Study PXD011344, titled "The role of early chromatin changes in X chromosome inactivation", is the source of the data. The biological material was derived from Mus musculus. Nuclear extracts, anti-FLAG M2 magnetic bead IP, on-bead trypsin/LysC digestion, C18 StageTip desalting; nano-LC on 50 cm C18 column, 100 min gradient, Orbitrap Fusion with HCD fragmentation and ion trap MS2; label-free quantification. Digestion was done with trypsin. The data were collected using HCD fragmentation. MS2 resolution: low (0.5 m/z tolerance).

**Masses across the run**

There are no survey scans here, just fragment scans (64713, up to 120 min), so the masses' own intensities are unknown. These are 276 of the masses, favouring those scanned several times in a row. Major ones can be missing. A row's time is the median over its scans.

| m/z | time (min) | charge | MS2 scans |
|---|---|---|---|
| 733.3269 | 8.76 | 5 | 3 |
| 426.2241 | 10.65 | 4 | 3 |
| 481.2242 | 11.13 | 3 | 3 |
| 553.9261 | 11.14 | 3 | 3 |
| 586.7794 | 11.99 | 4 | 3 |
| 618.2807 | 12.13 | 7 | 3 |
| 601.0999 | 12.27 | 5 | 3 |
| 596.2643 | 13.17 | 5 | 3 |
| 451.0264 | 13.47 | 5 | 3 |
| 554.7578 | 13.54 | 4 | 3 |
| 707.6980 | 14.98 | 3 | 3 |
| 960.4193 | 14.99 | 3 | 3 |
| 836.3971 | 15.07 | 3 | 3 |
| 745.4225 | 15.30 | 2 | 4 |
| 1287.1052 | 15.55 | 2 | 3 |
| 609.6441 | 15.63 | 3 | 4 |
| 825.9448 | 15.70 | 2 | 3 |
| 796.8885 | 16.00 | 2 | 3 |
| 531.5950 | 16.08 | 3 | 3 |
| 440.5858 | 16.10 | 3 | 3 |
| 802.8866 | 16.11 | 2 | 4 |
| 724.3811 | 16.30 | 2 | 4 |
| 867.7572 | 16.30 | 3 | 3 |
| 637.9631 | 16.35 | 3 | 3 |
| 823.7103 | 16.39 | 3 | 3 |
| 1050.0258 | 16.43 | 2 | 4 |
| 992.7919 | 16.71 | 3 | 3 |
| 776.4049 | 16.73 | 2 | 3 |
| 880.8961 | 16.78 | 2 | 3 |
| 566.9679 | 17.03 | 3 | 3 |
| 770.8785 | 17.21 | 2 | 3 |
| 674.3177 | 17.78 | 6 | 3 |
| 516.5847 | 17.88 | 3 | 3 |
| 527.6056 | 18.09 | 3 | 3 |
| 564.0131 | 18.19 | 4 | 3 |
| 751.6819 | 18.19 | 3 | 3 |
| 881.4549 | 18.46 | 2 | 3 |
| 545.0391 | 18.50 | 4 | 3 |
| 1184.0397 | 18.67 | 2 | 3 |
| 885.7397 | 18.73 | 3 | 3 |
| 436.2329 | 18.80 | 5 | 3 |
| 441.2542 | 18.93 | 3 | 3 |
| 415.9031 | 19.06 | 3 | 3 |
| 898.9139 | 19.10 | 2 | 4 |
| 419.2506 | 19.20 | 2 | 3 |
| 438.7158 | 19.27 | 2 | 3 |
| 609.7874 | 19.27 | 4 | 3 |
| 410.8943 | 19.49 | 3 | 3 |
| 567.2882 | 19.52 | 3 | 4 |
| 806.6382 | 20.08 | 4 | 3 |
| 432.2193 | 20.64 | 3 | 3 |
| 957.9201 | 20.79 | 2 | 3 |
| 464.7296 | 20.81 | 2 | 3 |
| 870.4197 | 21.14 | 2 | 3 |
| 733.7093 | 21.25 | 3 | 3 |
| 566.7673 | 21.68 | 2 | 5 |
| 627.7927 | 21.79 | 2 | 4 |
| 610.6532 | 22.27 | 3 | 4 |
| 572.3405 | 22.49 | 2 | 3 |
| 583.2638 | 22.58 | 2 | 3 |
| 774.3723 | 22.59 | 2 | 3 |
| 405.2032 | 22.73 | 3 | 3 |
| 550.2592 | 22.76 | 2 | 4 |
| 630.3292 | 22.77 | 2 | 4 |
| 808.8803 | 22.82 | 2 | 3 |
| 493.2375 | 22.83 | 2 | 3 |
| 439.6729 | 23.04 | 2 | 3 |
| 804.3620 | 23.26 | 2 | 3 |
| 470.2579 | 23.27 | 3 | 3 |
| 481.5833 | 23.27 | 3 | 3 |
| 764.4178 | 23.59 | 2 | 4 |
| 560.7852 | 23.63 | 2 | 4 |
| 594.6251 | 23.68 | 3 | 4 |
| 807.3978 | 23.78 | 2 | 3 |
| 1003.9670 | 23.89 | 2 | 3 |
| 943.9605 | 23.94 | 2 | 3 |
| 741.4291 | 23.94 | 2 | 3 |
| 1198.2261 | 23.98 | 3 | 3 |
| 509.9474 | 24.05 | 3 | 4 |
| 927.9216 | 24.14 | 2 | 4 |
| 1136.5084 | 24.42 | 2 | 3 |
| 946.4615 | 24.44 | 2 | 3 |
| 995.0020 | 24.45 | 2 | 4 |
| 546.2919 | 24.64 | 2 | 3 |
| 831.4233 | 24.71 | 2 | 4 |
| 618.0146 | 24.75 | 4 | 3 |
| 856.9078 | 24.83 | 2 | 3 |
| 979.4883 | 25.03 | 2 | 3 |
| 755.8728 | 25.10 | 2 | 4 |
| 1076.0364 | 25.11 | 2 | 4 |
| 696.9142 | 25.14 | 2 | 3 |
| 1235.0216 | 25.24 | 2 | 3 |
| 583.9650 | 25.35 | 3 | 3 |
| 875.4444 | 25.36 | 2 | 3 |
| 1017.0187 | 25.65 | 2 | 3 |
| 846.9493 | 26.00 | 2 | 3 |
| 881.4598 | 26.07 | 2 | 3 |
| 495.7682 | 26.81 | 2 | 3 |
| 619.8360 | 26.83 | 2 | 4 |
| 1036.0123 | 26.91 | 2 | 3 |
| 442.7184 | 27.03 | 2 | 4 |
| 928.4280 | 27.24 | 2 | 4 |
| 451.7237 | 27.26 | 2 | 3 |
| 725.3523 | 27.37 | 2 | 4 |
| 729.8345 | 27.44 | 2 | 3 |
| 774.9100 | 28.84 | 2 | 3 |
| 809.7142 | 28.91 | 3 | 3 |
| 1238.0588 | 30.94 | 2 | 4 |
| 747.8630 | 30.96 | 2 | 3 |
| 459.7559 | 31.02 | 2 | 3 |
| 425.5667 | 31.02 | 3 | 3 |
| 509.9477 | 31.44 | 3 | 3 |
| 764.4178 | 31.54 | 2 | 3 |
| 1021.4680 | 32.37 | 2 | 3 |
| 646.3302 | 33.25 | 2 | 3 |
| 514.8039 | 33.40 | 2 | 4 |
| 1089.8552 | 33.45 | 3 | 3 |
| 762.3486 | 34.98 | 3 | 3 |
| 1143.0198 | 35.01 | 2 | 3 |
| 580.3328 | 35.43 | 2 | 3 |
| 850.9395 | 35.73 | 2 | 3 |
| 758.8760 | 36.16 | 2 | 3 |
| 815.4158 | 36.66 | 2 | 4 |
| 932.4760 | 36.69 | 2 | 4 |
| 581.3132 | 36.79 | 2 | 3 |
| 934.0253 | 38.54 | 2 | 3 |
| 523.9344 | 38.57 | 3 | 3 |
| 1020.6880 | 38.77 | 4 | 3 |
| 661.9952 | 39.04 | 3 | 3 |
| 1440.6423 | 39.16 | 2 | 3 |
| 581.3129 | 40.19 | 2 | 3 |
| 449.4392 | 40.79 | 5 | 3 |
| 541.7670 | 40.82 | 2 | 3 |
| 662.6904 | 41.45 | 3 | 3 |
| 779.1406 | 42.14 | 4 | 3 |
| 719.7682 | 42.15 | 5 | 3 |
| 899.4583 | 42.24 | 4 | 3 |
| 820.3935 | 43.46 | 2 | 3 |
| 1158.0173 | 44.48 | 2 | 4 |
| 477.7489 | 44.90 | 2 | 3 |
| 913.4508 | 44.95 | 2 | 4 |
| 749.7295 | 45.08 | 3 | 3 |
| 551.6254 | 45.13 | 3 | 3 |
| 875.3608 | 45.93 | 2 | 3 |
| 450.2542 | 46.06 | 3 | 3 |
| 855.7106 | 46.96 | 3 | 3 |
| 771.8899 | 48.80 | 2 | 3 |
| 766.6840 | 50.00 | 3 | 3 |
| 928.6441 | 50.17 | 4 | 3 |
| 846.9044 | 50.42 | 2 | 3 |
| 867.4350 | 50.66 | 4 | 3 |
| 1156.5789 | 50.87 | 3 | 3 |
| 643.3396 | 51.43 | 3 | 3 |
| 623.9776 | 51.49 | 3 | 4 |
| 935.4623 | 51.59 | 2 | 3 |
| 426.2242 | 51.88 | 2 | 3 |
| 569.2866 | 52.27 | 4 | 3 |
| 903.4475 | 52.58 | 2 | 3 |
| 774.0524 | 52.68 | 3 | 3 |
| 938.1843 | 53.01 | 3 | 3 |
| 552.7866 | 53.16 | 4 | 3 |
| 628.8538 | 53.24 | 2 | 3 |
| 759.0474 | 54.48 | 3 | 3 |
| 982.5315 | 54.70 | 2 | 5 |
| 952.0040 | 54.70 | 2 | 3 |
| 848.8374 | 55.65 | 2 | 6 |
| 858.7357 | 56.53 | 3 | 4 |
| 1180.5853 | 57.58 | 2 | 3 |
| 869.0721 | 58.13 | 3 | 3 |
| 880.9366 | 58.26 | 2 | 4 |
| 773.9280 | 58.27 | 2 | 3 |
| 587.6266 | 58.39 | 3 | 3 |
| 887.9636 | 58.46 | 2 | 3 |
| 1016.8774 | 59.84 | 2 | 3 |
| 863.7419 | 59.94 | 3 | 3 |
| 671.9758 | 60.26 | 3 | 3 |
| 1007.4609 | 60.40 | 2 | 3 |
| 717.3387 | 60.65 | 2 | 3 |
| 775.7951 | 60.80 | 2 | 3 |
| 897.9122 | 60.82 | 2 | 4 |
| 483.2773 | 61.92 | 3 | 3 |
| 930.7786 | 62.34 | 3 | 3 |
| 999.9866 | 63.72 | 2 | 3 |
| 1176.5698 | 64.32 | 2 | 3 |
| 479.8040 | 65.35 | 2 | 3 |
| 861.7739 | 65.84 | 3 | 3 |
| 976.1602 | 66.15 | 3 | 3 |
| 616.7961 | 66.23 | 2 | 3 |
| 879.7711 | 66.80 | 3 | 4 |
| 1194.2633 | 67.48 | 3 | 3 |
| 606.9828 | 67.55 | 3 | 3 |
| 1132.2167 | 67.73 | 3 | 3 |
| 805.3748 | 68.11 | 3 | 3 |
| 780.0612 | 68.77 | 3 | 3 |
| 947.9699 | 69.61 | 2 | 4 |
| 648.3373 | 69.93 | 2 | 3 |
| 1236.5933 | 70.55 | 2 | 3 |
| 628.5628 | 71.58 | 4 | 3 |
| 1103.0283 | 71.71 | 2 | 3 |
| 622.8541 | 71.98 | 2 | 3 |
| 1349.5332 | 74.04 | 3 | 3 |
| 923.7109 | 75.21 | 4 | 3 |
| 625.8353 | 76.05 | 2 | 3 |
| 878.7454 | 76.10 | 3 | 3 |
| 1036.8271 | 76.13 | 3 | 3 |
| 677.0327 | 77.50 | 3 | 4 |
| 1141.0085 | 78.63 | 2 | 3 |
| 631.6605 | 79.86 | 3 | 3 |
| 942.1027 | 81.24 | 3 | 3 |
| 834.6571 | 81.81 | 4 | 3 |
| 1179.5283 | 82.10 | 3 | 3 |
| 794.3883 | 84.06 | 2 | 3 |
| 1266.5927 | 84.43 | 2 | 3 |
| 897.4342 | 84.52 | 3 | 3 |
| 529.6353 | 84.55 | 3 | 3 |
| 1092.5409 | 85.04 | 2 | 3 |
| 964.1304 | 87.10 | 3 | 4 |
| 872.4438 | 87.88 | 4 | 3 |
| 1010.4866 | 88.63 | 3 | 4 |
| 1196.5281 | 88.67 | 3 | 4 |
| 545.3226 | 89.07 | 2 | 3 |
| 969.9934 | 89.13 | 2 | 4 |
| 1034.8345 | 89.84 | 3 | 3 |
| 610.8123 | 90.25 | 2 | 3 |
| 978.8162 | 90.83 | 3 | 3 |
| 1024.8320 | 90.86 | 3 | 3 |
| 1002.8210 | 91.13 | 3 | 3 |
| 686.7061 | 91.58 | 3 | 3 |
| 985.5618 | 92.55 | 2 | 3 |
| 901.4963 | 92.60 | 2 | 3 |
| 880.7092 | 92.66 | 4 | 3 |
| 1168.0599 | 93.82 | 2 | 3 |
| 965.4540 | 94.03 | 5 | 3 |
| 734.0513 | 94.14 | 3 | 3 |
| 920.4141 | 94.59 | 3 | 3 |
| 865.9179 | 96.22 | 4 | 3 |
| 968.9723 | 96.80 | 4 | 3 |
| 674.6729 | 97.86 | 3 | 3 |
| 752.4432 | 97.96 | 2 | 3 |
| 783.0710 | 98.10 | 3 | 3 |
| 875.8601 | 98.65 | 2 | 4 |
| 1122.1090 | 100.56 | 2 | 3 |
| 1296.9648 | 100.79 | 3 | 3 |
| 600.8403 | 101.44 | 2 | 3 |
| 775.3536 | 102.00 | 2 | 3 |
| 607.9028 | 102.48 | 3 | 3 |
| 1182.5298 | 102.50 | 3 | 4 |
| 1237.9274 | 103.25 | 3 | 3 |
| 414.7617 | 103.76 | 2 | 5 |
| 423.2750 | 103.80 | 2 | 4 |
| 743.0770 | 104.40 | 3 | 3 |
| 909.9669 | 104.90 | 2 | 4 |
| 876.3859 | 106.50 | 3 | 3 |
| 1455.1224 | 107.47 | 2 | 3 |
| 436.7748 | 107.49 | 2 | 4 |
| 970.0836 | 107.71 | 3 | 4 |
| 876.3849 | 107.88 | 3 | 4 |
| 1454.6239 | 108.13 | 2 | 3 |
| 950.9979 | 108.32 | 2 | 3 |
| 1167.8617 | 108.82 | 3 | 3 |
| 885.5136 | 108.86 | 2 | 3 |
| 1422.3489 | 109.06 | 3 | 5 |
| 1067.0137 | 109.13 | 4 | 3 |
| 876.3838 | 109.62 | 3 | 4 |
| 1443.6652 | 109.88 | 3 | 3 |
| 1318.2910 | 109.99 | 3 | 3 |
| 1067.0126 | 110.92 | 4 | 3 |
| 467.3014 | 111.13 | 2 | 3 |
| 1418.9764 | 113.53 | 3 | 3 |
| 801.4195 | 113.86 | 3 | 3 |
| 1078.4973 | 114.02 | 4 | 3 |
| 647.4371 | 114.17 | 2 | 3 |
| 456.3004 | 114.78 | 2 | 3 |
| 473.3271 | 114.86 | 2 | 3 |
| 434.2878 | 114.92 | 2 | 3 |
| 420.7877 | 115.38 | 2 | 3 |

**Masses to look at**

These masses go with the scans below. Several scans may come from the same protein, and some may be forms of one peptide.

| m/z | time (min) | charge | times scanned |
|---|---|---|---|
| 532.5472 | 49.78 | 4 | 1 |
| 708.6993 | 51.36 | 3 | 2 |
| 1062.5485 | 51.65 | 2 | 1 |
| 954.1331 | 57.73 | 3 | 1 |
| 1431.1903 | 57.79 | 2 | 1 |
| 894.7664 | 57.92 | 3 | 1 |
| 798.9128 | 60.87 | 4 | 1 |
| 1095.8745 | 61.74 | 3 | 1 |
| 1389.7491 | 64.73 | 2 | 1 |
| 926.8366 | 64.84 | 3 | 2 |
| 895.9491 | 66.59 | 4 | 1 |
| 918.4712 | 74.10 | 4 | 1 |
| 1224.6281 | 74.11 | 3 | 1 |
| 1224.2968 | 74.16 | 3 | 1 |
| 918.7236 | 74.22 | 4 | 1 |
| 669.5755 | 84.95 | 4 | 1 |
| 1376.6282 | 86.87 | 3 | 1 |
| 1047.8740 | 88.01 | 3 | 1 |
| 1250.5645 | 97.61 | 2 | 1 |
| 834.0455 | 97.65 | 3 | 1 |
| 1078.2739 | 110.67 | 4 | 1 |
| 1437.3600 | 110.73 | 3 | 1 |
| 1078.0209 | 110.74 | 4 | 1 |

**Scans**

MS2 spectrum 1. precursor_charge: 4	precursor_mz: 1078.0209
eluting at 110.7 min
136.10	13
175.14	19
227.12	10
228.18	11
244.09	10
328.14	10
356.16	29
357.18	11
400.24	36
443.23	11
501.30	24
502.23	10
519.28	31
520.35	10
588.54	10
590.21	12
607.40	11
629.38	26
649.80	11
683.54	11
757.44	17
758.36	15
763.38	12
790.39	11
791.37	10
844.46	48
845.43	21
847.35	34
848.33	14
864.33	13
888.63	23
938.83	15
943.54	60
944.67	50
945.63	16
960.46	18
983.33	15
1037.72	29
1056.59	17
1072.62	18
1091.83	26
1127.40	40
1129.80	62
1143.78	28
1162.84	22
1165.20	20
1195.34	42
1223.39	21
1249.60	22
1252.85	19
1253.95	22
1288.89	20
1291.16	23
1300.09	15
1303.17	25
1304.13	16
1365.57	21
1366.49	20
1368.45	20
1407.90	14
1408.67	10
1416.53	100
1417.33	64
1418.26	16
Fragment ions:
mz,ion
175.14,y1
400.24,y3
501.30,y4
629.38,y5
757.44,y6
844.46,y7
943.54,y8
1056.59,y9
1037.72,y18^2
1195.34,y20^2
1252.85,y21^2
1303.17,y22^2
1416.53,y24^2
228.18,b2
356.16,b3
519.28,b4
763.38,b6
864.33,b7
1365.57,b11
1249.60,b20^2
847.35,b7-NH3
328.14,a3
136.10,immonium Y
520.35,b4 iso1
845.43,y7 iso1
848.33,b7-NH3 iso1
1366.49,b11 iso1
Best candidate: VQQYPFTEDQEIPETDWEVYLRETANAIVSQQTPQR
Certainty: near certain, 99%
Other candidates: none close
From: Replication factor C subunit 3 (Rfc3, Q8R323)

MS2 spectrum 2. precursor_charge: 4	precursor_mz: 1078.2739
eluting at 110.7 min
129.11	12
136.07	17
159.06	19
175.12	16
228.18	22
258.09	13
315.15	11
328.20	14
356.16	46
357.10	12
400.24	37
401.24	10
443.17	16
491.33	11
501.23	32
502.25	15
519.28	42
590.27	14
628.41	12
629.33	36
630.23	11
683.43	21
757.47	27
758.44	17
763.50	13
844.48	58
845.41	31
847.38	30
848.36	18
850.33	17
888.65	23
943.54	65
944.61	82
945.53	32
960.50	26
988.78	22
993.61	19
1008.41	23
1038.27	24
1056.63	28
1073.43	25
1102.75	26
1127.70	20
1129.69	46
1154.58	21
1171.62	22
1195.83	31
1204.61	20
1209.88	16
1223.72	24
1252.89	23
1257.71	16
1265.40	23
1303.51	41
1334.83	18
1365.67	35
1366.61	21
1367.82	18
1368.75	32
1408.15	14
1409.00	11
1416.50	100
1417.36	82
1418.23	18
Relative to scan 1, the neutral mass is about 1.01 Da heavier. The peaks in common include that scan's y5, y6, y7, y8, y9, y20^2, y22^2 and y24^2.
Fragment ions:
mz,ion
175.12,y1
400.24,y3
501.23,y4
629.33,y5
757.47,y6
844.48,y7
943.54,y8
1056.63,y9
1127.70,y10
988.78,y17^2
1038.27,y18^2
1102.75,y19^2
1195.83,y20^2
1303.51,y22^2
1416.50,y24^2
228.18,b2
356.16,b3
519.28,b4
763.50,b6
993.61,b8
1365.67,b11
328.20,a3
491.33,a4
136.07,immonium Y
159.06,immonium W
357.10,b3 iso1
401.24,y3 iso1
630.23,y5 iso1
845.41,y7 iso1
1366.61,b11 iso1
Best candidate: VQQYPFTEDQEIPETDWEVYLRETAN(deam)AIVSQQTPQR
Certainty: likely, 80%
Other candidates: none of these (long shot, 20%)
From: Replication factor C subunit 3 (Rfc3, Q8R323), if the peptide is right

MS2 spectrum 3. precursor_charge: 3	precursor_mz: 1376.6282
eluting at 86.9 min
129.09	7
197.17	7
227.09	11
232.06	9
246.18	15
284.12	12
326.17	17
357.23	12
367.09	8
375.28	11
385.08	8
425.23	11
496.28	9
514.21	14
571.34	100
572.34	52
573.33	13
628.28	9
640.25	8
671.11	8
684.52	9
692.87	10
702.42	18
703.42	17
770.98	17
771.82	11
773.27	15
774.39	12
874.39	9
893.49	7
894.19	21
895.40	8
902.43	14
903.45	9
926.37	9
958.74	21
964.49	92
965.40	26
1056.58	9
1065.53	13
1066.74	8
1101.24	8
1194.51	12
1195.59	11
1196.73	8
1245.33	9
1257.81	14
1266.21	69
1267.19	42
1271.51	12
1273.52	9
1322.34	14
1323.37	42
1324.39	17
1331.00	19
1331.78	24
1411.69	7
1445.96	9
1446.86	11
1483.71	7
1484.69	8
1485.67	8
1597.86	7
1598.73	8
Fragment ions:
mz,ion
246.18,y2
375.28,y3
571.34,y5
702.42,y6
902.43,y8
1065.53,y9
1194.51,y10
1322.34,y24^2
1273.52,b13
1485.67,b15
1056.58,b21^2
129.09,y1-H2O
357.23,y3-H2O
628.28,b7-H2O
1323.37,y37-H2O^3 or y11
1598.73,b16 or y29^2
903.45,y8 iso1
Best candidate: AAGTECLQASHCTLVLPEGTEGSFSIDSEEYEAMPVEVK
Certainty: very likely, 90%
Other candidates: none close
From: Acylglycerol kinase, mitochondrial (Agk, Q9ESW4)

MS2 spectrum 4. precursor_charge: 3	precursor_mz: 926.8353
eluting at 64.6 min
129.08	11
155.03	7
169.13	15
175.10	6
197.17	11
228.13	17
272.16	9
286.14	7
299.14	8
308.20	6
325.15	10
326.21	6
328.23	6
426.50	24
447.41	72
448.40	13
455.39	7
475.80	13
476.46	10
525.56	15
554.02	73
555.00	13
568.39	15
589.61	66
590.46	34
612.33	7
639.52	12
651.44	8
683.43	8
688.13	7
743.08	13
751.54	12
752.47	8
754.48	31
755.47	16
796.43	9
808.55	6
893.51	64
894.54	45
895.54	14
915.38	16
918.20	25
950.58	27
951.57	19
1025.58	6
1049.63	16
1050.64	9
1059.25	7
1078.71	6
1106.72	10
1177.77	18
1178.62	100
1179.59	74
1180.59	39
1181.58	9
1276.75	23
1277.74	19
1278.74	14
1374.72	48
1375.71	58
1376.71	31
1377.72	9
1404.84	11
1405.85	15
Fragment ions:
mz,ion
175.10,y1
272.16,y2
568.39,y5
796.43,y7
893.51,y8
447.41,y8^2
1178.62,y11
1374.72,y13
688.13,y13^2
915.38,y18^2
299.14,b3
612.33,b7
683.43,b8
754.48,b9
426.50,b10^2
950.58,b11
475.80,b11^2
1049.63,b12
525.56,b12^2
1106.72,b13
554.02,b13^2
1177.77,b14
589.61,b14^2
1276.75,b15
1404.84,b16
751.54,b17^2
325.15,y3-H2O
1078.71,a13
755.47,b9 iso1
894.54,y8 iso1
951.57,b11 iso1
1050.64,b12 iso1
1179.59,y11 iso1
Best candidate: KAVQGGAAAPVVGAVQPVPGMPPMPQAPR
Certainty: near certain, 99%
Other candidates: none close
From: U1 small nuclear ribonucleoprotein A (Snrpa, Q62189)

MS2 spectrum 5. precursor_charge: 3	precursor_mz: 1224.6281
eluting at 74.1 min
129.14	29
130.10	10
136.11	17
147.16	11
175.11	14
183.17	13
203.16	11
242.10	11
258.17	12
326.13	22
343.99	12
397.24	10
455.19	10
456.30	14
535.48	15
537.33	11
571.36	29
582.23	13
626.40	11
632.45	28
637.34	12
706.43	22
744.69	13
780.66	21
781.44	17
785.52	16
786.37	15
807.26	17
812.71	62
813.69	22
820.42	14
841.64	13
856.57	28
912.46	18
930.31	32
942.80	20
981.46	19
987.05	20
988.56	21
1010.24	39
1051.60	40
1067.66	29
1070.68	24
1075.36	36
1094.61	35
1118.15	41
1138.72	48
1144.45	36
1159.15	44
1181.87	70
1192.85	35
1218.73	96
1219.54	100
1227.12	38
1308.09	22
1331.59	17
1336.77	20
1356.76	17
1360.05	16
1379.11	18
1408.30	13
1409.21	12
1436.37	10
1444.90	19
Fragment ions: nothing assigned
Best candidate: unidentified

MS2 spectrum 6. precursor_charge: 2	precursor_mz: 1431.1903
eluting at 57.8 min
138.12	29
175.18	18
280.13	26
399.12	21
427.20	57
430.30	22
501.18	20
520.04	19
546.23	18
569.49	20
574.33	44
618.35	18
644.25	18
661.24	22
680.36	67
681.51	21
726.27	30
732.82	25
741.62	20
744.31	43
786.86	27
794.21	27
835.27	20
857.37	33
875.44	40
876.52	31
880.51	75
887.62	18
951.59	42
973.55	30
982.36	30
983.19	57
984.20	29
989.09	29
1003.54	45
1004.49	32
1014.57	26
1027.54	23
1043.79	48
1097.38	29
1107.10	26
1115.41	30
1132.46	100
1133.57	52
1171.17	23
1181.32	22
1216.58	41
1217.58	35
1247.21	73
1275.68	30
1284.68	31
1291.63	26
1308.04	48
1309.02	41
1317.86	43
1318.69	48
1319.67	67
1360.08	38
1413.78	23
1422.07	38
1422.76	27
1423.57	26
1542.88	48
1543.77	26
Fragment ions:
mz,ion
175.18,y1
430.30,y4
680.36,y6
880.51,y8
951.59,y9
1216.58,y11
1317.86,y12
1542.88,y14
1291.63,y22^2
280.13,b3
427.20,b4
574.33,b5
661.24,b6
875.44,b8
1003.54,b9
1132.46,b10
1318.69,b11
744.31,b7-H2O
1115.41,b10-NH3
546.23,a5
1422.07,precursor-H2O^2
681.51,y6 iso1
1004.49,b9 iso1
1133.57,b10 iso1
1217.58,y11 iso1
Best candidate: AAHFFSTLQEWPQTHQASISYTGPR picked at isotope +1
Certainty: toss-up, 60%
Other candidates: AAHFFSTLQ(deam)EWPQTHQASISYTGPR (long shot, 20%); AAHFFSTLQEWPQ(deam)THQASISYTGPR (long shot, 5%); none of these (long shot, 15%)
From: Acylglycerol kinase, mitochondrial (Agk, Q9ESW4)

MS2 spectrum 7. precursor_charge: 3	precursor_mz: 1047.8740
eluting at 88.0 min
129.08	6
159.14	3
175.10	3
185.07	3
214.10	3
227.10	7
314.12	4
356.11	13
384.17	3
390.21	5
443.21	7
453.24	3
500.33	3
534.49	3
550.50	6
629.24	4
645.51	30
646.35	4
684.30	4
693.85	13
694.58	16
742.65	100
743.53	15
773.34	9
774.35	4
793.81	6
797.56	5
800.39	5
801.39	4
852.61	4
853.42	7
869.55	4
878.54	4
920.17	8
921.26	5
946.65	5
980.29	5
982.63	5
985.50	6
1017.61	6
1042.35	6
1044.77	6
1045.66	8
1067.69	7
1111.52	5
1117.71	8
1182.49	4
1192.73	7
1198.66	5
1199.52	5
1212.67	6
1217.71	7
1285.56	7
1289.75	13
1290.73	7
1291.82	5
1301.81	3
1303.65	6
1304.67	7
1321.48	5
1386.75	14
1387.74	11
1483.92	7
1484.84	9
Fragment ions:
mz,ion
175.10,y1
390.21,y3
797.56,y6
1192.73,y10
1289.75,y11
645.51,y11^2
1386.75,y12
693.85,y12^2
1483.92,y13
742.65,y13^2
920.17,y16^2
214.10,b2
800.39,b7
1117.71,b10
1303.65,b12
878.54,b16^2
453.24,b4-H2O
684.30,b6-NH3
1198.66,b11-H2O
869.55,b16-H2O^2
1199.52,b11-H2O iso1
1290.73,y11 iso1
1387.74,y12 iso1
Best candidate: NVKEETVCLTVSPEEPPPPGQLFFLQSR
Certainty: very likely, 90%
Other candidates: none close
From: F-box only protein 46 (Fbxo46, Q8BG80)

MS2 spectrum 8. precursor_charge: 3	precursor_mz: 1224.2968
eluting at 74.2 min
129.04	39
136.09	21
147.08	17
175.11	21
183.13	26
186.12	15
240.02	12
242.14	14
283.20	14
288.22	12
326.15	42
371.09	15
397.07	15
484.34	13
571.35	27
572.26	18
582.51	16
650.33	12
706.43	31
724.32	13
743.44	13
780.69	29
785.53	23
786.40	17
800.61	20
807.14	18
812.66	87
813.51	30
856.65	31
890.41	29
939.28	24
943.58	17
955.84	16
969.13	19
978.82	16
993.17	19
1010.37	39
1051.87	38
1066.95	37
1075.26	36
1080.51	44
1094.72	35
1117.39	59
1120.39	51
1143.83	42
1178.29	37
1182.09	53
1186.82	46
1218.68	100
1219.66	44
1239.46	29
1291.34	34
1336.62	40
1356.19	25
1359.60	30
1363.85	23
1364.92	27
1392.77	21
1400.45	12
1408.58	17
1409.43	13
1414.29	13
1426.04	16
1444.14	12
Fragment ions:
mz,ion
147.08,y1
780.69,y14^2
1364.92,y24^2
1408.58,y25^2
939.28,y25^3
1444.14,y26^2
242.14,b2
371.09,b3
186.12,b3^2
484.34,b4
571.35,b5
785.53,b7
856.65,b8
943.58,b9
800.61,b14^2
955.84,b17^2
1120.39,b21^2
129.04,y1-H2O
743.44,y6-H2O
1218.68,precursor-H2O^3
136.09,immonium Y
Best candidate: KIEISTIASNYHLEVNPSDAGNSDRVVIQEMLK
Certainty: very likely, 90%
Other candidates: none close
From: Replication factor C subunit 3 (Rfc3, Q8R323)

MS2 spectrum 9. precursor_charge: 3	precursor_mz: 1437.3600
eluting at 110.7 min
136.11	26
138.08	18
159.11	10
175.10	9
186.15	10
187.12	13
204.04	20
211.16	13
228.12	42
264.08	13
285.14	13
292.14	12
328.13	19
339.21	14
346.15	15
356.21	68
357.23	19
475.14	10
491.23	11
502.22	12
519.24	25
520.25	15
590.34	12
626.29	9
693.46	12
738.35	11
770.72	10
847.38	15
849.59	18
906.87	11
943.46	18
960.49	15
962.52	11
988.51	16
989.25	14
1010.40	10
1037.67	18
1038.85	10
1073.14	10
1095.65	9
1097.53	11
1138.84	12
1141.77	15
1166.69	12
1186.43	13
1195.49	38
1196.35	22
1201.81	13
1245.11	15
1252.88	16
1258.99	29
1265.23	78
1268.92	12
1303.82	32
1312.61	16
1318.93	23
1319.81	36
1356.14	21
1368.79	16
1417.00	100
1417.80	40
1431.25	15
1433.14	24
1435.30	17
Fragment ions: nothing assigned
Best candidate: unidentified

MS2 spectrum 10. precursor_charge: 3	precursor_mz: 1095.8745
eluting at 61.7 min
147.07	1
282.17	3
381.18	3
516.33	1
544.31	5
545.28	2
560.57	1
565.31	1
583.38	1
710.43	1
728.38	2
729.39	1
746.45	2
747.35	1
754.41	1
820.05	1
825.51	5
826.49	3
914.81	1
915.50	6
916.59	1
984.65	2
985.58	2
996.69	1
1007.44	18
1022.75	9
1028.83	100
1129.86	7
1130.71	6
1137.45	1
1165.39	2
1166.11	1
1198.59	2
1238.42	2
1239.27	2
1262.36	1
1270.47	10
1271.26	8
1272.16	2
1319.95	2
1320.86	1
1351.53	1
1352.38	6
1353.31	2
Fragment ions: nothing assigned
Best candidate: no peptide assigned

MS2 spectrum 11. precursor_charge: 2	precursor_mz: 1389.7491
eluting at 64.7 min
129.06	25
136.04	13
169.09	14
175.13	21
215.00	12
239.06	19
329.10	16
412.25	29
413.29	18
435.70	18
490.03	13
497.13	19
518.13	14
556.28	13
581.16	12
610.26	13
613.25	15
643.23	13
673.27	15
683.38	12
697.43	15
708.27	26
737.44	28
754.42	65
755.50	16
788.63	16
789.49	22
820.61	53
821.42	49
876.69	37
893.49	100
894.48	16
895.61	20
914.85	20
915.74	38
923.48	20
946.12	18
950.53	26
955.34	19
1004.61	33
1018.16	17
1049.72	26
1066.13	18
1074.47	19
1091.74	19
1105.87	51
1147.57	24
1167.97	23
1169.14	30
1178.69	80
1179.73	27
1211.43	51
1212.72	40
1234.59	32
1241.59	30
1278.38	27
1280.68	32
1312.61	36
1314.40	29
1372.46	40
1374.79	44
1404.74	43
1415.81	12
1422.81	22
Same neutral mass as scan 4, in a different charge state and at about the same time. The peaks in common include that scan's b9, b11, b12, b16, y1, y8, y11 and y13.
Fragment ions:
mz,ion
175.13,y1
893.49,y8
1178.69,y11
1374.79,y13
683.38,b8
754.42,b9
950.53,b11
1049.72,b12
1404.74,b16
737.44,b9-NH3
755.50,b9 iso1
894.48,y8 iso1
1179.73,y11 iso1
Best candidate: KAVQGGAAAPVVGAVQPVPGMPPMPQAPR
Certainty: very likely, 90%
Other candidates: none close
From: U1 small nuclear ribonucleoprotein A (Snrpa, Q62189)

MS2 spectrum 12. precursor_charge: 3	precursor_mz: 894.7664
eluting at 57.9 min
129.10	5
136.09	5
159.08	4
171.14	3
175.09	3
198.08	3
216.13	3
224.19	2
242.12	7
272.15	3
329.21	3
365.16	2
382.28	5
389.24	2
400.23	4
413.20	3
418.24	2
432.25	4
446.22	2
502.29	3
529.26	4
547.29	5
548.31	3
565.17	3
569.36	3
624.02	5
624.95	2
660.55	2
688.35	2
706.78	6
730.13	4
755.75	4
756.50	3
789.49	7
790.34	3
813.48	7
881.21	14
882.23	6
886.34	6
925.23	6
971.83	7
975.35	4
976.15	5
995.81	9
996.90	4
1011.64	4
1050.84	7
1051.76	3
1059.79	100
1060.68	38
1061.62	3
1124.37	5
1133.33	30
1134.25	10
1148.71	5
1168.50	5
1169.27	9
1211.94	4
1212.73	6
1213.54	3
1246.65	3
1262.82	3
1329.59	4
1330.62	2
Fragment ions:
mz,ion
389.24,y3
789.49,y6
1246.65,y9
925.23,y15^2
1059.79,y18^2
1133.33,y19^2
1168.50,y20^2
1262.82,y22^2
418.24,b5
565.17,b6
129.10,y1-H2O
242.12,b3-H2O
329.21,b4-H2O
400.23,b5-H2O
547.29,b6-H2O
881.21,b17-H2O^2 or y14^2
790.34,y6 iso1
Best candidate: GTTSAFPATSSSEPDWRDFRPLEK
Certainty: near certain, 99%
Other candidates: none close
From: APC membrane recruitment protein 1 (Amer1, Q7TS75)

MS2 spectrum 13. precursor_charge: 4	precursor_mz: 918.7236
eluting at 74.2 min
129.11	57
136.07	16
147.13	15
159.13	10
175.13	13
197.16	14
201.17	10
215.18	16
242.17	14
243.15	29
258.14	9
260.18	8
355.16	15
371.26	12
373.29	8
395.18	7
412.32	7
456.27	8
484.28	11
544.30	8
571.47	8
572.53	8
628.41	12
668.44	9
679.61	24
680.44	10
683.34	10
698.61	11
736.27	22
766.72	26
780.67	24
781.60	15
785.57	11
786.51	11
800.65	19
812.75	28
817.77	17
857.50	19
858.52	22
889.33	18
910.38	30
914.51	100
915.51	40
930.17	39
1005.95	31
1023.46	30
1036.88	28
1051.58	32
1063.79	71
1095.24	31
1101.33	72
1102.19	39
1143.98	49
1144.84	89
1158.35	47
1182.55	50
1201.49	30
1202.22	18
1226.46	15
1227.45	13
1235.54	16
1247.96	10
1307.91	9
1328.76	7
Fragment ions:
mz,ion
147.13,y1
260.18,y2
780.67,y14^2
930.17,y17^2
1036.88,y19^2
1158.35,y21^2
1226.46,y22^2
1063.79,y29^3
242.17,b2
371.26,b3
484.28,b4
571.47,b5
785.57,b7
679.61,b12^2
800.65,b14^2
1051.58,b29^3
129.11,y1-H2O
373.29,y3-H2O
456.27,a4
243.15,y2-NH3 or b4^2
1101.33,y30^3 or y20^2
914.51,precursor-H2O^4
136.07,immonium Y
Best candidate: KIEISTIASNYHLEVN(deam)PSDAGNSDRVVIQEMLK
Certainty: long shot, 35%
Other candidates: KIEISTIASNYHLEVNPSDAGNSDRVVIQEMLK picked at isotope +1 (long shot, 20%); KIEISTIASNYHLEVNPSDAGNSDRVVIQ(deam)EMLK (long shot, 20%); KIEISTIASNYHLEVNPSDAGN(deam)SDRVVIQEMLK (long shot, 10%); none of these (long shot, 15%)
From: Replication factor C subunit 3 (Rfc3, Q8R323), if the peptide is right

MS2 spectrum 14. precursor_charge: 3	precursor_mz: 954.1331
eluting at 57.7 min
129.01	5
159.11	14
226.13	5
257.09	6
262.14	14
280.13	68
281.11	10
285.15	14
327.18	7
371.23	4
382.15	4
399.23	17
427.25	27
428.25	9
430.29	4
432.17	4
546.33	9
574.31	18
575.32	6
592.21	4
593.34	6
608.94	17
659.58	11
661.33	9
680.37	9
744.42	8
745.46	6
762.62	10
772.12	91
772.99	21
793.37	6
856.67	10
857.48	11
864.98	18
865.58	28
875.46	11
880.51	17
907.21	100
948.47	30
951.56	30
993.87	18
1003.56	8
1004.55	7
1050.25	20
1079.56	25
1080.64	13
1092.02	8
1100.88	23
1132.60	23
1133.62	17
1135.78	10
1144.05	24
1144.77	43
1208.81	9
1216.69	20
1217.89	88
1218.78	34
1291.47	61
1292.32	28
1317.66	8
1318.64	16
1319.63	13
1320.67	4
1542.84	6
Fragment ions:
mz,ion
430.29,y4
593.34,y5
680.37,y6
793.37,y7
880.51,y8
951.56,y9
1079.56,y10
1216.69,y11
608.94,y11^2
1317.66,y12
659.58,y12^2
1542.84,y14
772.12,y14^2
864.98,y15^2
993.87,y17^2
1050.25,y18^2
1100.88,y19^2
1144.05,y20^2
1217.89,y21^2
1291.47,y22^2
907.21,y23^3
280.13,b3
427.25,b4
574.31,b5
661.33,b6
875.46,b8
1003.56,b9
1132.60,b10
1318.64,b11
1208.81,y21-H2O^2
262.14,b3-H2O
744.42,b7-H2O
857.48,b8-H2O
399.23,a4
546.33,a5
948.47,precursor-H2O^3
159.11,immonium W
428.25,b4 iso1
1080.64,y10 iso1
1133.62,b10 iso1
1319.63,b11 iso1
Best candidate: AAHFFSTLQEWPQTHQASISYTGPR
Certainty: near certain, 99%
Other candidates: none close
From: Acylglycerol kinase, mitochondrial (Agk, Q9ESW4)

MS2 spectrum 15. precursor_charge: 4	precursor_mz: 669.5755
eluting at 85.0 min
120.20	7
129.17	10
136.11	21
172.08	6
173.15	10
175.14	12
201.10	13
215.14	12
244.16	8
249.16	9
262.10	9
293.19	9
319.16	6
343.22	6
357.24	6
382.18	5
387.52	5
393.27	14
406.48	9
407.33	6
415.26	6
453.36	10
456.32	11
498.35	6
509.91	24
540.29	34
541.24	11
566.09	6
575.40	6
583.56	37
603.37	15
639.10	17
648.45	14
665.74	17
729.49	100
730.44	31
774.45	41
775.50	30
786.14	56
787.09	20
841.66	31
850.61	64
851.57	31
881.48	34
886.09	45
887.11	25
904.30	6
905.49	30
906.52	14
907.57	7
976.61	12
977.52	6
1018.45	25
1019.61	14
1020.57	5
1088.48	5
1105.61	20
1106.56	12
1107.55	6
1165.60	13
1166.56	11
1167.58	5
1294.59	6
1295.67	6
Fragment ions:
mz,ion
175.14,y1
262.10,y2
393.27,y3
540.29,y4
881.48,y7
1018.45,y8
509.91,y8^2
1165.60,y9
583.56,y9^2
1294.59,y10
729.49,y11^2
786.14,y12^2
850.61,y13^2
886.09,y14^2
343.22,b3
172.08,b3^2
456.32,b4
603.37,b5
774.45,b7
905.49,b8
453.36,b8^2
976.61,b9
1105.61,b10
841.66,y13-H2O^2
1088.48,b10-NH3
575.40,a5
120.20,immonium F
136.11,immonium Y
541.24,y4 iso1
906.52,b8 iso1
977.52,b9 iso1
1019.61,y8 iso1
1106.56,b10 iso1
1166.56,y9 iso1
1295.67,y10 iso1
Best candidate: KDVLFGNMAEIYEFHNNIFMSR
Certainty: near certain, 99%
Other candidates: none close
From: Mcf.2 transforming sequence (Mcf2, Q8BLE2)

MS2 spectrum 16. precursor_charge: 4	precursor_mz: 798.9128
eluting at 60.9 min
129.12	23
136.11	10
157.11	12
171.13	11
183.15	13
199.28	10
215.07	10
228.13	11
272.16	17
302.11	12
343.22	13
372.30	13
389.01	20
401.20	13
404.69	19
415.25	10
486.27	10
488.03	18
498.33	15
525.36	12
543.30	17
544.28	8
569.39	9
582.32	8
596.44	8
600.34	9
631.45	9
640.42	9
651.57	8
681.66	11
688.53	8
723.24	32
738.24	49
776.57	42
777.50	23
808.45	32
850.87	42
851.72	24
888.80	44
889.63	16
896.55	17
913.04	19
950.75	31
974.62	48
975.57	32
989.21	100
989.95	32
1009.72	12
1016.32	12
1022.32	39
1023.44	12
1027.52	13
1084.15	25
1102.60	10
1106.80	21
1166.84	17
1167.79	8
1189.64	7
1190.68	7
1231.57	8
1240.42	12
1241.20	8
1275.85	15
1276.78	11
Fragment ions: nothing assigned
Best candidate: unidentified

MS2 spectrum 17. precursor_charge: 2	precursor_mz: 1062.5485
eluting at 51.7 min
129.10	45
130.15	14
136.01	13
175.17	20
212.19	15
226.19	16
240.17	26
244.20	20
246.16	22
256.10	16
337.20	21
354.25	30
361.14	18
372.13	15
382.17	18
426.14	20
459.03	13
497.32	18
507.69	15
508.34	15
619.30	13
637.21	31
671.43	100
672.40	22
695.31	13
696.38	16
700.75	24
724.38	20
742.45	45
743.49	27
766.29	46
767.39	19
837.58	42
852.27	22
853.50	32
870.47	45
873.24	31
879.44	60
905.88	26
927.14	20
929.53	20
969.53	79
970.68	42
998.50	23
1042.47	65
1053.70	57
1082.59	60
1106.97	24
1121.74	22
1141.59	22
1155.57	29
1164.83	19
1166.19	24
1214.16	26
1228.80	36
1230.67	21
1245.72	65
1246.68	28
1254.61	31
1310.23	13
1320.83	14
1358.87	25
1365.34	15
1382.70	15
Fragment ions:
mz,ion
246.16,y2
361.14,y3
671.43,y6
742.45,y7
870.47,y8
969.53,y9
1082.59,y10
1245.72,y11
1358.87,y12
873.24,y15^2
508.34,b4
637.21,b5
766.29,b6
879.44,b7
1042.47,b8
1155.57,b9
1254.61,b10
1382.70,b11
129.10,y1-H2O
724.38,y7-H2O
619.30,b5-H2O
1053.70,precursor-H2O^2
672.40,y6 iso1
743.49,y7 iso1
767.39,b6 iso1
970.68,y9 iso1
1246.68,y11 iso1
Best candidate: YSEKEEIYIVQAPNVDVK
Certainty: near certain, 99%
Other candidates: none close
From: Mcf.2 transforming sequence (Mcf2, Q8BLE2)

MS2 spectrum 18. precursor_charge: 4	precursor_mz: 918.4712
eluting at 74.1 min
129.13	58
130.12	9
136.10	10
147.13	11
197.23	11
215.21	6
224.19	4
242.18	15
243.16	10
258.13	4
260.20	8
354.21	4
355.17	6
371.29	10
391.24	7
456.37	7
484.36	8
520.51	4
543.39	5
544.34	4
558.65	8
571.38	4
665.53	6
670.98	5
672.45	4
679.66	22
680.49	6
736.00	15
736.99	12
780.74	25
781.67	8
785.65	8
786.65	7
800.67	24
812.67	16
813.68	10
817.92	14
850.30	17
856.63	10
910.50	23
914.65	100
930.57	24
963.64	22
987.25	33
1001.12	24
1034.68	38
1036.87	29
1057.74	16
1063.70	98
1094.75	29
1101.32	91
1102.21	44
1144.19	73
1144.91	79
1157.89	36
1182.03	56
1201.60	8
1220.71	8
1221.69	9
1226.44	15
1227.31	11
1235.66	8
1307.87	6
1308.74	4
Same neutral mass as scan 8, at another charge and at about the same time. The peaks in common include scan 8's b2, b3, b4, b5, b8, b14^2, y1 and y14^2.
Fragment ions:
mz,ion
147.13,y1
260.20,y2
391.24,y3
558.65,y9^2
780.74,y14^2
987.25,y18^2
1036.87,y19^2
1101.32,y20^2
1157.89,y21^2
1226.44,y22^2
817.92,y22^3
1307.87,y23^2
910.50,y24^3
1034.68,y28^3
1144.19,y31^3
1182.03,y32^3
242.18,b2
371.29,b3
484.36,b4
571.38,b5
672.45,b6
856.63,b8
1220.71,b11
679.66,b12^2
736.00,b13^2
800.67,b14^2
850.30,b15^2
129.13,y1-H2O
224.19,b2-H2O
354.21,b3-NH3
456.37,a4
543.39,a5
136.10,immonium Y
Best candidate: KIEISTIASNYHLEVNPSDAGNSDRVVIQEMLK
Certainty: near certain, 99%
Other candidates: none close
From: Replication factor C subunit 3 (Rfc3, Q8R323)

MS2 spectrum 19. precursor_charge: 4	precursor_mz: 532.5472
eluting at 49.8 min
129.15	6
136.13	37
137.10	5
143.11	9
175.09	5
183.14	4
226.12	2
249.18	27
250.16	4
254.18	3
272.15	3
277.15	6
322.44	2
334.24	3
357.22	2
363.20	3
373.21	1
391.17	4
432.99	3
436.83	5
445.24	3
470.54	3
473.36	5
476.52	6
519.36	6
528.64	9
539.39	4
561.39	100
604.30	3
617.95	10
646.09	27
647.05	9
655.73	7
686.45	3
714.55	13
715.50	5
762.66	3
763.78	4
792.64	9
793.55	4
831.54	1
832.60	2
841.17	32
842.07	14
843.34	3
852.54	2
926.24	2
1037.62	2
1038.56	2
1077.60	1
Fragment ions:
mz,ion
175.09,y1
473.36,y4
604.30,y5
843.34,y8
1037.62,y10
519.36,y10^2
646.09,y12^2
714.55,y13^2
792.64,y15^2
841.17,y16^2
561.39,y16^3
617.95,y18^3
277.15,b2
334.24,b3
762.66,b15^2
272.15,y2-NH3
249.18,a2
136.13,immonium Y
1038.56,y10 iso1
Best candidate: YLGLPGVHPRPPPAAMALNR
Certainty: near certain, 99%
Other candidates: none close
From: APC membrane recruitment protein 1 (Amer1, Q7TS75)

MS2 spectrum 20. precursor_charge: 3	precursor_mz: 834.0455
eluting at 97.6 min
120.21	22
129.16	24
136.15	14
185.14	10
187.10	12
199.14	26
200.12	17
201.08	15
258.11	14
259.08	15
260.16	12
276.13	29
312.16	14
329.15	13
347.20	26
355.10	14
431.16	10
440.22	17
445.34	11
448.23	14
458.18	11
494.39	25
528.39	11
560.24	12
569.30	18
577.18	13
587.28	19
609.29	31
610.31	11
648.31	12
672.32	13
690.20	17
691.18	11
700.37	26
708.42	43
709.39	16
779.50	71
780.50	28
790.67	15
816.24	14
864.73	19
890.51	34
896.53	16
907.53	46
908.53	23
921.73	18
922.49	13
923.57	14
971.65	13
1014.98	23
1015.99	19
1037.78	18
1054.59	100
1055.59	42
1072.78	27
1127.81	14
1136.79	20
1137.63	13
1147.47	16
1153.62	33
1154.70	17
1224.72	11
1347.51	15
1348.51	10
Fragment ions:
mz,ion
347.20,y3
494.39,y4
609.29,y5
708.42,y6
779.50,y7
907.53,y8
1054.59,y9
1153.62,y10
1224.72,y11
259.08,b2
458.18,b4
587.28,b5
700.37,b6
1147.47,b10
1347.51,b12
129.16,y1-H2O
890.51,y8-NH3
312.16,b3-H2O
440.22,b4-H2O
569.30,b5-H2O
672.32,a6
120.21,immonium F
610.31,y5 iso1
709.39,y6 iso1
780.50,y7 iso1
908.53,y8 iso1
1055.59,y9 iso1
1154.70,y10 iso1
1348.51,b12 iso1
Best candidate: EEAQEIDCNDEAVFQAVDFSLK
Certainty: near certain, 99%
Other candidates: none close
From: Kininogen-1 (Kng1, O08677)

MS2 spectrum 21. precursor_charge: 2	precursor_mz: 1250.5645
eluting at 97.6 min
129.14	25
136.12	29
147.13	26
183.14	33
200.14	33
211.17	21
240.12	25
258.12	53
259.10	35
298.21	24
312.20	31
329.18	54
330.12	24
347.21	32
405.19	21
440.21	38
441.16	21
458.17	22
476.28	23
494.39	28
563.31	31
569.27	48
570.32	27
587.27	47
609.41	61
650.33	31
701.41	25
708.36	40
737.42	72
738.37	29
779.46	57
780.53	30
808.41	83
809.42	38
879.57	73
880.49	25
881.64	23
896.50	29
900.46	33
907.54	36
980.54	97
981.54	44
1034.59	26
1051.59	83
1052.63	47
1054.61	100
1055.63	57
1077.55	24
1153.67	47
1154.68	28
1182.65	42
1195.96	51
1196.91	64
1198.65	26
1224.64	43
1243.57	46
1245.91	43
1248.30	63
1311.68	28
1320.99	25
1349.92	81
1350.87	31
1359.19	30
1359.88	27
Same neutral mass as scan 20, at another charge and at about the same time. Shared peaks include scan 20's y4, y5, y6, y7, y8, y9, y10 and y11.
Fragment ions:
mz,ion
147.13,y1
347.21,y3
494.39,y4
609.41,y5
708.36,y6
779.46,y7
907.54,y8
1054.61,y9
1153.67,y10
1224.64,y11
330.12,b3
458.17,b4
587.27,b5
129.14,y1-H2O
476.28,y4-H2O
312.20,b3-H2O
440.21,b4-H2O
569.27,b5-H2O
780.53,y7 iso1
1055.63,y9 iso1
1154.68,y10 iso1
Best candidate: EEAQEIDCNDEAVFQAVDFSLK
Certainty: near certain, 99%
Other candidates: none close
From: Kininogen-1 (Kng1, O08677)

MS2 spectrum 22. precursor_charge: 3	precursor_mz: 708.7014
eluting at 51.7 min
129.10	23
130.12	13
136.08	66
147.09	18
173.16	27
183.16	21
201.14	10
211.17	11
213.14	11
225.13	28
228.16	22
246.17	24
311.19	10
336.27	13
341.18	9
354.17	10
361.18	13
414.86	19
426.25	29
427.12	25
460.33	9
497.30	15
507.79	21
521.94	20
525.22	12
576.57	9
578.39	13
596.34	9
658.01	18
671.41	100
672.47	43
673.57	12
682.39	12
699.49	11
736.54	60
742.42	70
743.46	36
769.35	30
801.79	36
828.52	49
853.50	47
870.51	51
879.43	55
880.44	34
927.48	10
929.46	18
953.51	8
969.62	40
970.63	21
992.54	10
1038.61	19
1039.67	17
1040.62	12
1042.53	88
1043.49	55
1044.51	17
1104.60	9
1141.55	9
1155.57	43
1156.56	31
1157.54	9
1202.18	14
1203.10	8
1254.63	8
The same neutral mass as scan 17, at another charge and at about the same time. The peaks in common include scan 17's b9, b10, y2, y3, y6, y7, y8 and y9.
Fragment ions:
mz,ion
147.09,y1
246.17,y2
361.18,y3
460.33,y4
671.41,y6
336.27,y6^2
742.42,y7
870.51,y8
969.62,y9
879.43,b7
1042.53,b8
521.94,b8^2
1155.57,b9
578.39,b9^2
1254.63,b10
129.10,y1-H2O
228.16,y2-H2O
853.50,y8-NH3
136.08,immonium Y
672.47,y6 iso1
743.46,y7 iso1
880.44,b7 iso1
970.63,y9 iso1
1043.49,b8 iso1
1156.56,b9 iso1
Best candidate: YSEKEEIYIVQAPNVDVK
Certainty: near certain, 99%
Other candidates: none close
From: Mcf.2 transforming sequence (Mcf2, Q8BLE2)

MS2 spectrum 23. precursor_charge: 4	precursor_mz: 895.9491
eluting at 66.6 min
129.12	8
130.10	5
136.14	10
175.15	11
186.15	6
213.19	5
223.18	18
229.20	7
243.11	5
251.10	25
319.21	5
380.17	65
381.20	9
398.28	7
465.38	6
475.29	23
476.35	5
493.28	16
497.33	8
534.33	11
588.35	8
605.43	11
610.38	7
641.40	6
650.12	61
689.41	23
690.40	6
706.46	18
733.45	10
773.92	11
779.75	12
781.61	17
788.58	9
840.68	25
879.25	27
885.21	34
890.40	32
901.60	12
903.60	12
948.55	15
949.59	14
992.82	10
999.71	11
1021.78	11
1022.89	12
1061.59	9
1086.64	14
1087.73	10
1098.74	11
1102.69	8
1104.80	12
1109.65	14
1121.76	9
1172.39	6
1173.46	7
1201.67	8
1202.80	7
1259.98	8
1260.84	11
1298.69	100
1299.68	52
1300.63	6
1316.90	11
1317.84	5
Fragment ions:
mz,ion
175.15,y1
319.21,y3
534.33,y5
733.45,y7
948.55,y9
1061.59,y10
186.15,b4^2
885.21,b9
773.92,b15^2
879.25,b17^2
1021.78,b20^2
1121.76,b22^2
1259.98,b24^2
840.68,b24^3
1316.90,b25^2
903.60,y17-H2O^2
588.35,y11^2 or y6-NH3
605.43,y6 or b12^2
992.82,b28^3 or b19^2
136.14,immonium Y
Best candidate: TPGDSVSQLARPSHLPLPMGPCYNLQSQASQSGR picked at isotope +1
Certainty: very likely, 85%
Other candidates: none of these (long shot, 15%)
From: APC membrane recruitment protein 1 (Amer1, Q7TS75)

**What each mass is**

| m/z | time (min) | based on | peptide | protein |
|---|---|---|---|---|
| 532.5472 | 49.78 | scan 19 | YLGLPGVHPRPPPAAMALNR | Amer1 |
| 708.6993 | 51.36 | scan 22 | YSEKEEIYIVQAPNVDVK | Mcf2 |
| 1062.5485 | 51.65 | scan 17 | YSEKEEIYIVQAPNVDVK | Mcf2 |
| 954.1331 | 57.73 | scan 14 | AAHFFSTLQEWPQTHQASISYTGPR | Agk |
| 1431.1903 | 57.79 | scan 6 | AAHFFSTLQEWPQTHQASISYTGPR picked at isotope +1 (modification uncertain) | Agk |
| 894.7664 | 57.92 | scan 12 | GTTSAFPATSSSEPDWRDFRPLEK | Amer1 |
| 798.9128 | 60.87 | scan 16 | not assigned | - |
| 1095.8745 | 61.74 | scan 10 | not assigned | - |
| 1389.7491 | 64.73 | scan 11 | KAVQGGAAAPVVGAVQPVPGMPPMPQAPR | Snrpa |
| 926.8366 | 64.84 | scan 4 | KAVQGGAAAPVVGAVQPVPGMPPMPQAPR | Snrpa |
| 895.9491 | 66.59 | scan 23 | TPGDSVSQLARPSHLPLPMGPCYNLQSQASQSGR picked at isotope +1 | Amer1 |
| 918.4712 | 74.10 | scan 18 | KIEISTIASNYHLEVNPSDAGNSDRVVIQEMLK | Rfc3 |
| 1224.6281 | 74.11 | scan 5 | not assigned | - |
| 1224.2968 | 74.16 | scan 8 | KIEISTIASNYHLEVNPSDAGNSDRVVIQEMLK | Rfc3 |
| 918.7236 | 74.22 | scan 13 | KIEISTIASNYHLEVN(deam)PSDAGNSDRVVIQEMLK (only a guess) | Rfc3, if the peptide is right |
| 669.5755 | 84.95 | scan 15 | KDVLFGNMAEIYEFHNNIFMSR | Mcf2 |
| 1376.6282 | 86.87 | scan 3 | AAGTECLQASHCTLVLPEGTEGSFSIDSEEYEAMPVEVK | Agk |
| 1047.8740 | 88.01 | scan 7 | NVKEETVCLTVSPEEPPPPGQLFFLQSR | Fbxo46 |
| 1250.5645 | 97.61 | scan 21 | EEAQEIDCNDEAVFQAVDFSLK | Kng1 |
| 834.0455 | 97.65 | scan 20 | EEAQEIDCNDEAVFQAVDFSLK | Kng1 |
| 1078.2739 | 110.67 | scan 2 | VQQYPFTEDQEIPETDWEVYLRETAN(deam)AIVSQQTPQR (uncertain) | Rfc3, if the peptide is right |
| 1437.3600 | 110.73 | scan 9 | not assigned | - |
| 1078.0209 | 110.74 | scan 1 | VQQYPFTEDQEIPETDWEVYLRETANAIVSQQTPQR | Rfc3 |

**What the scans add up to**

- Scans 1, 8 and 18: 2 peptides of Replication factor C subunit 3 (Rfc3, Q8R323). These scans cover residues 81-113 and 235-270 of its 356 residues. Scans 2 and 13 may belong here too.
- Scans 3, 6 and 14: 2 peptides of Acylglycerol kinase, mitochondrial (Agk, Q9ESW4). These scans cover residues 234-258 and 359-397 of its 421 residues.
- Scans 12, 19 and 23: 3 peptides of APC membrane recruitment protein 1 (Amer1, Q7TS75). These scans cover residues 684-707, 876-895 and 1012-1045 of its 1132 residues.
- Scans 15, 17 and 22: 2 peptides of Mcf.2 transforming sequence (Mcf2, Q8BLE2). These scans cover residues 644-665 and 882-899 of its 1031 residues.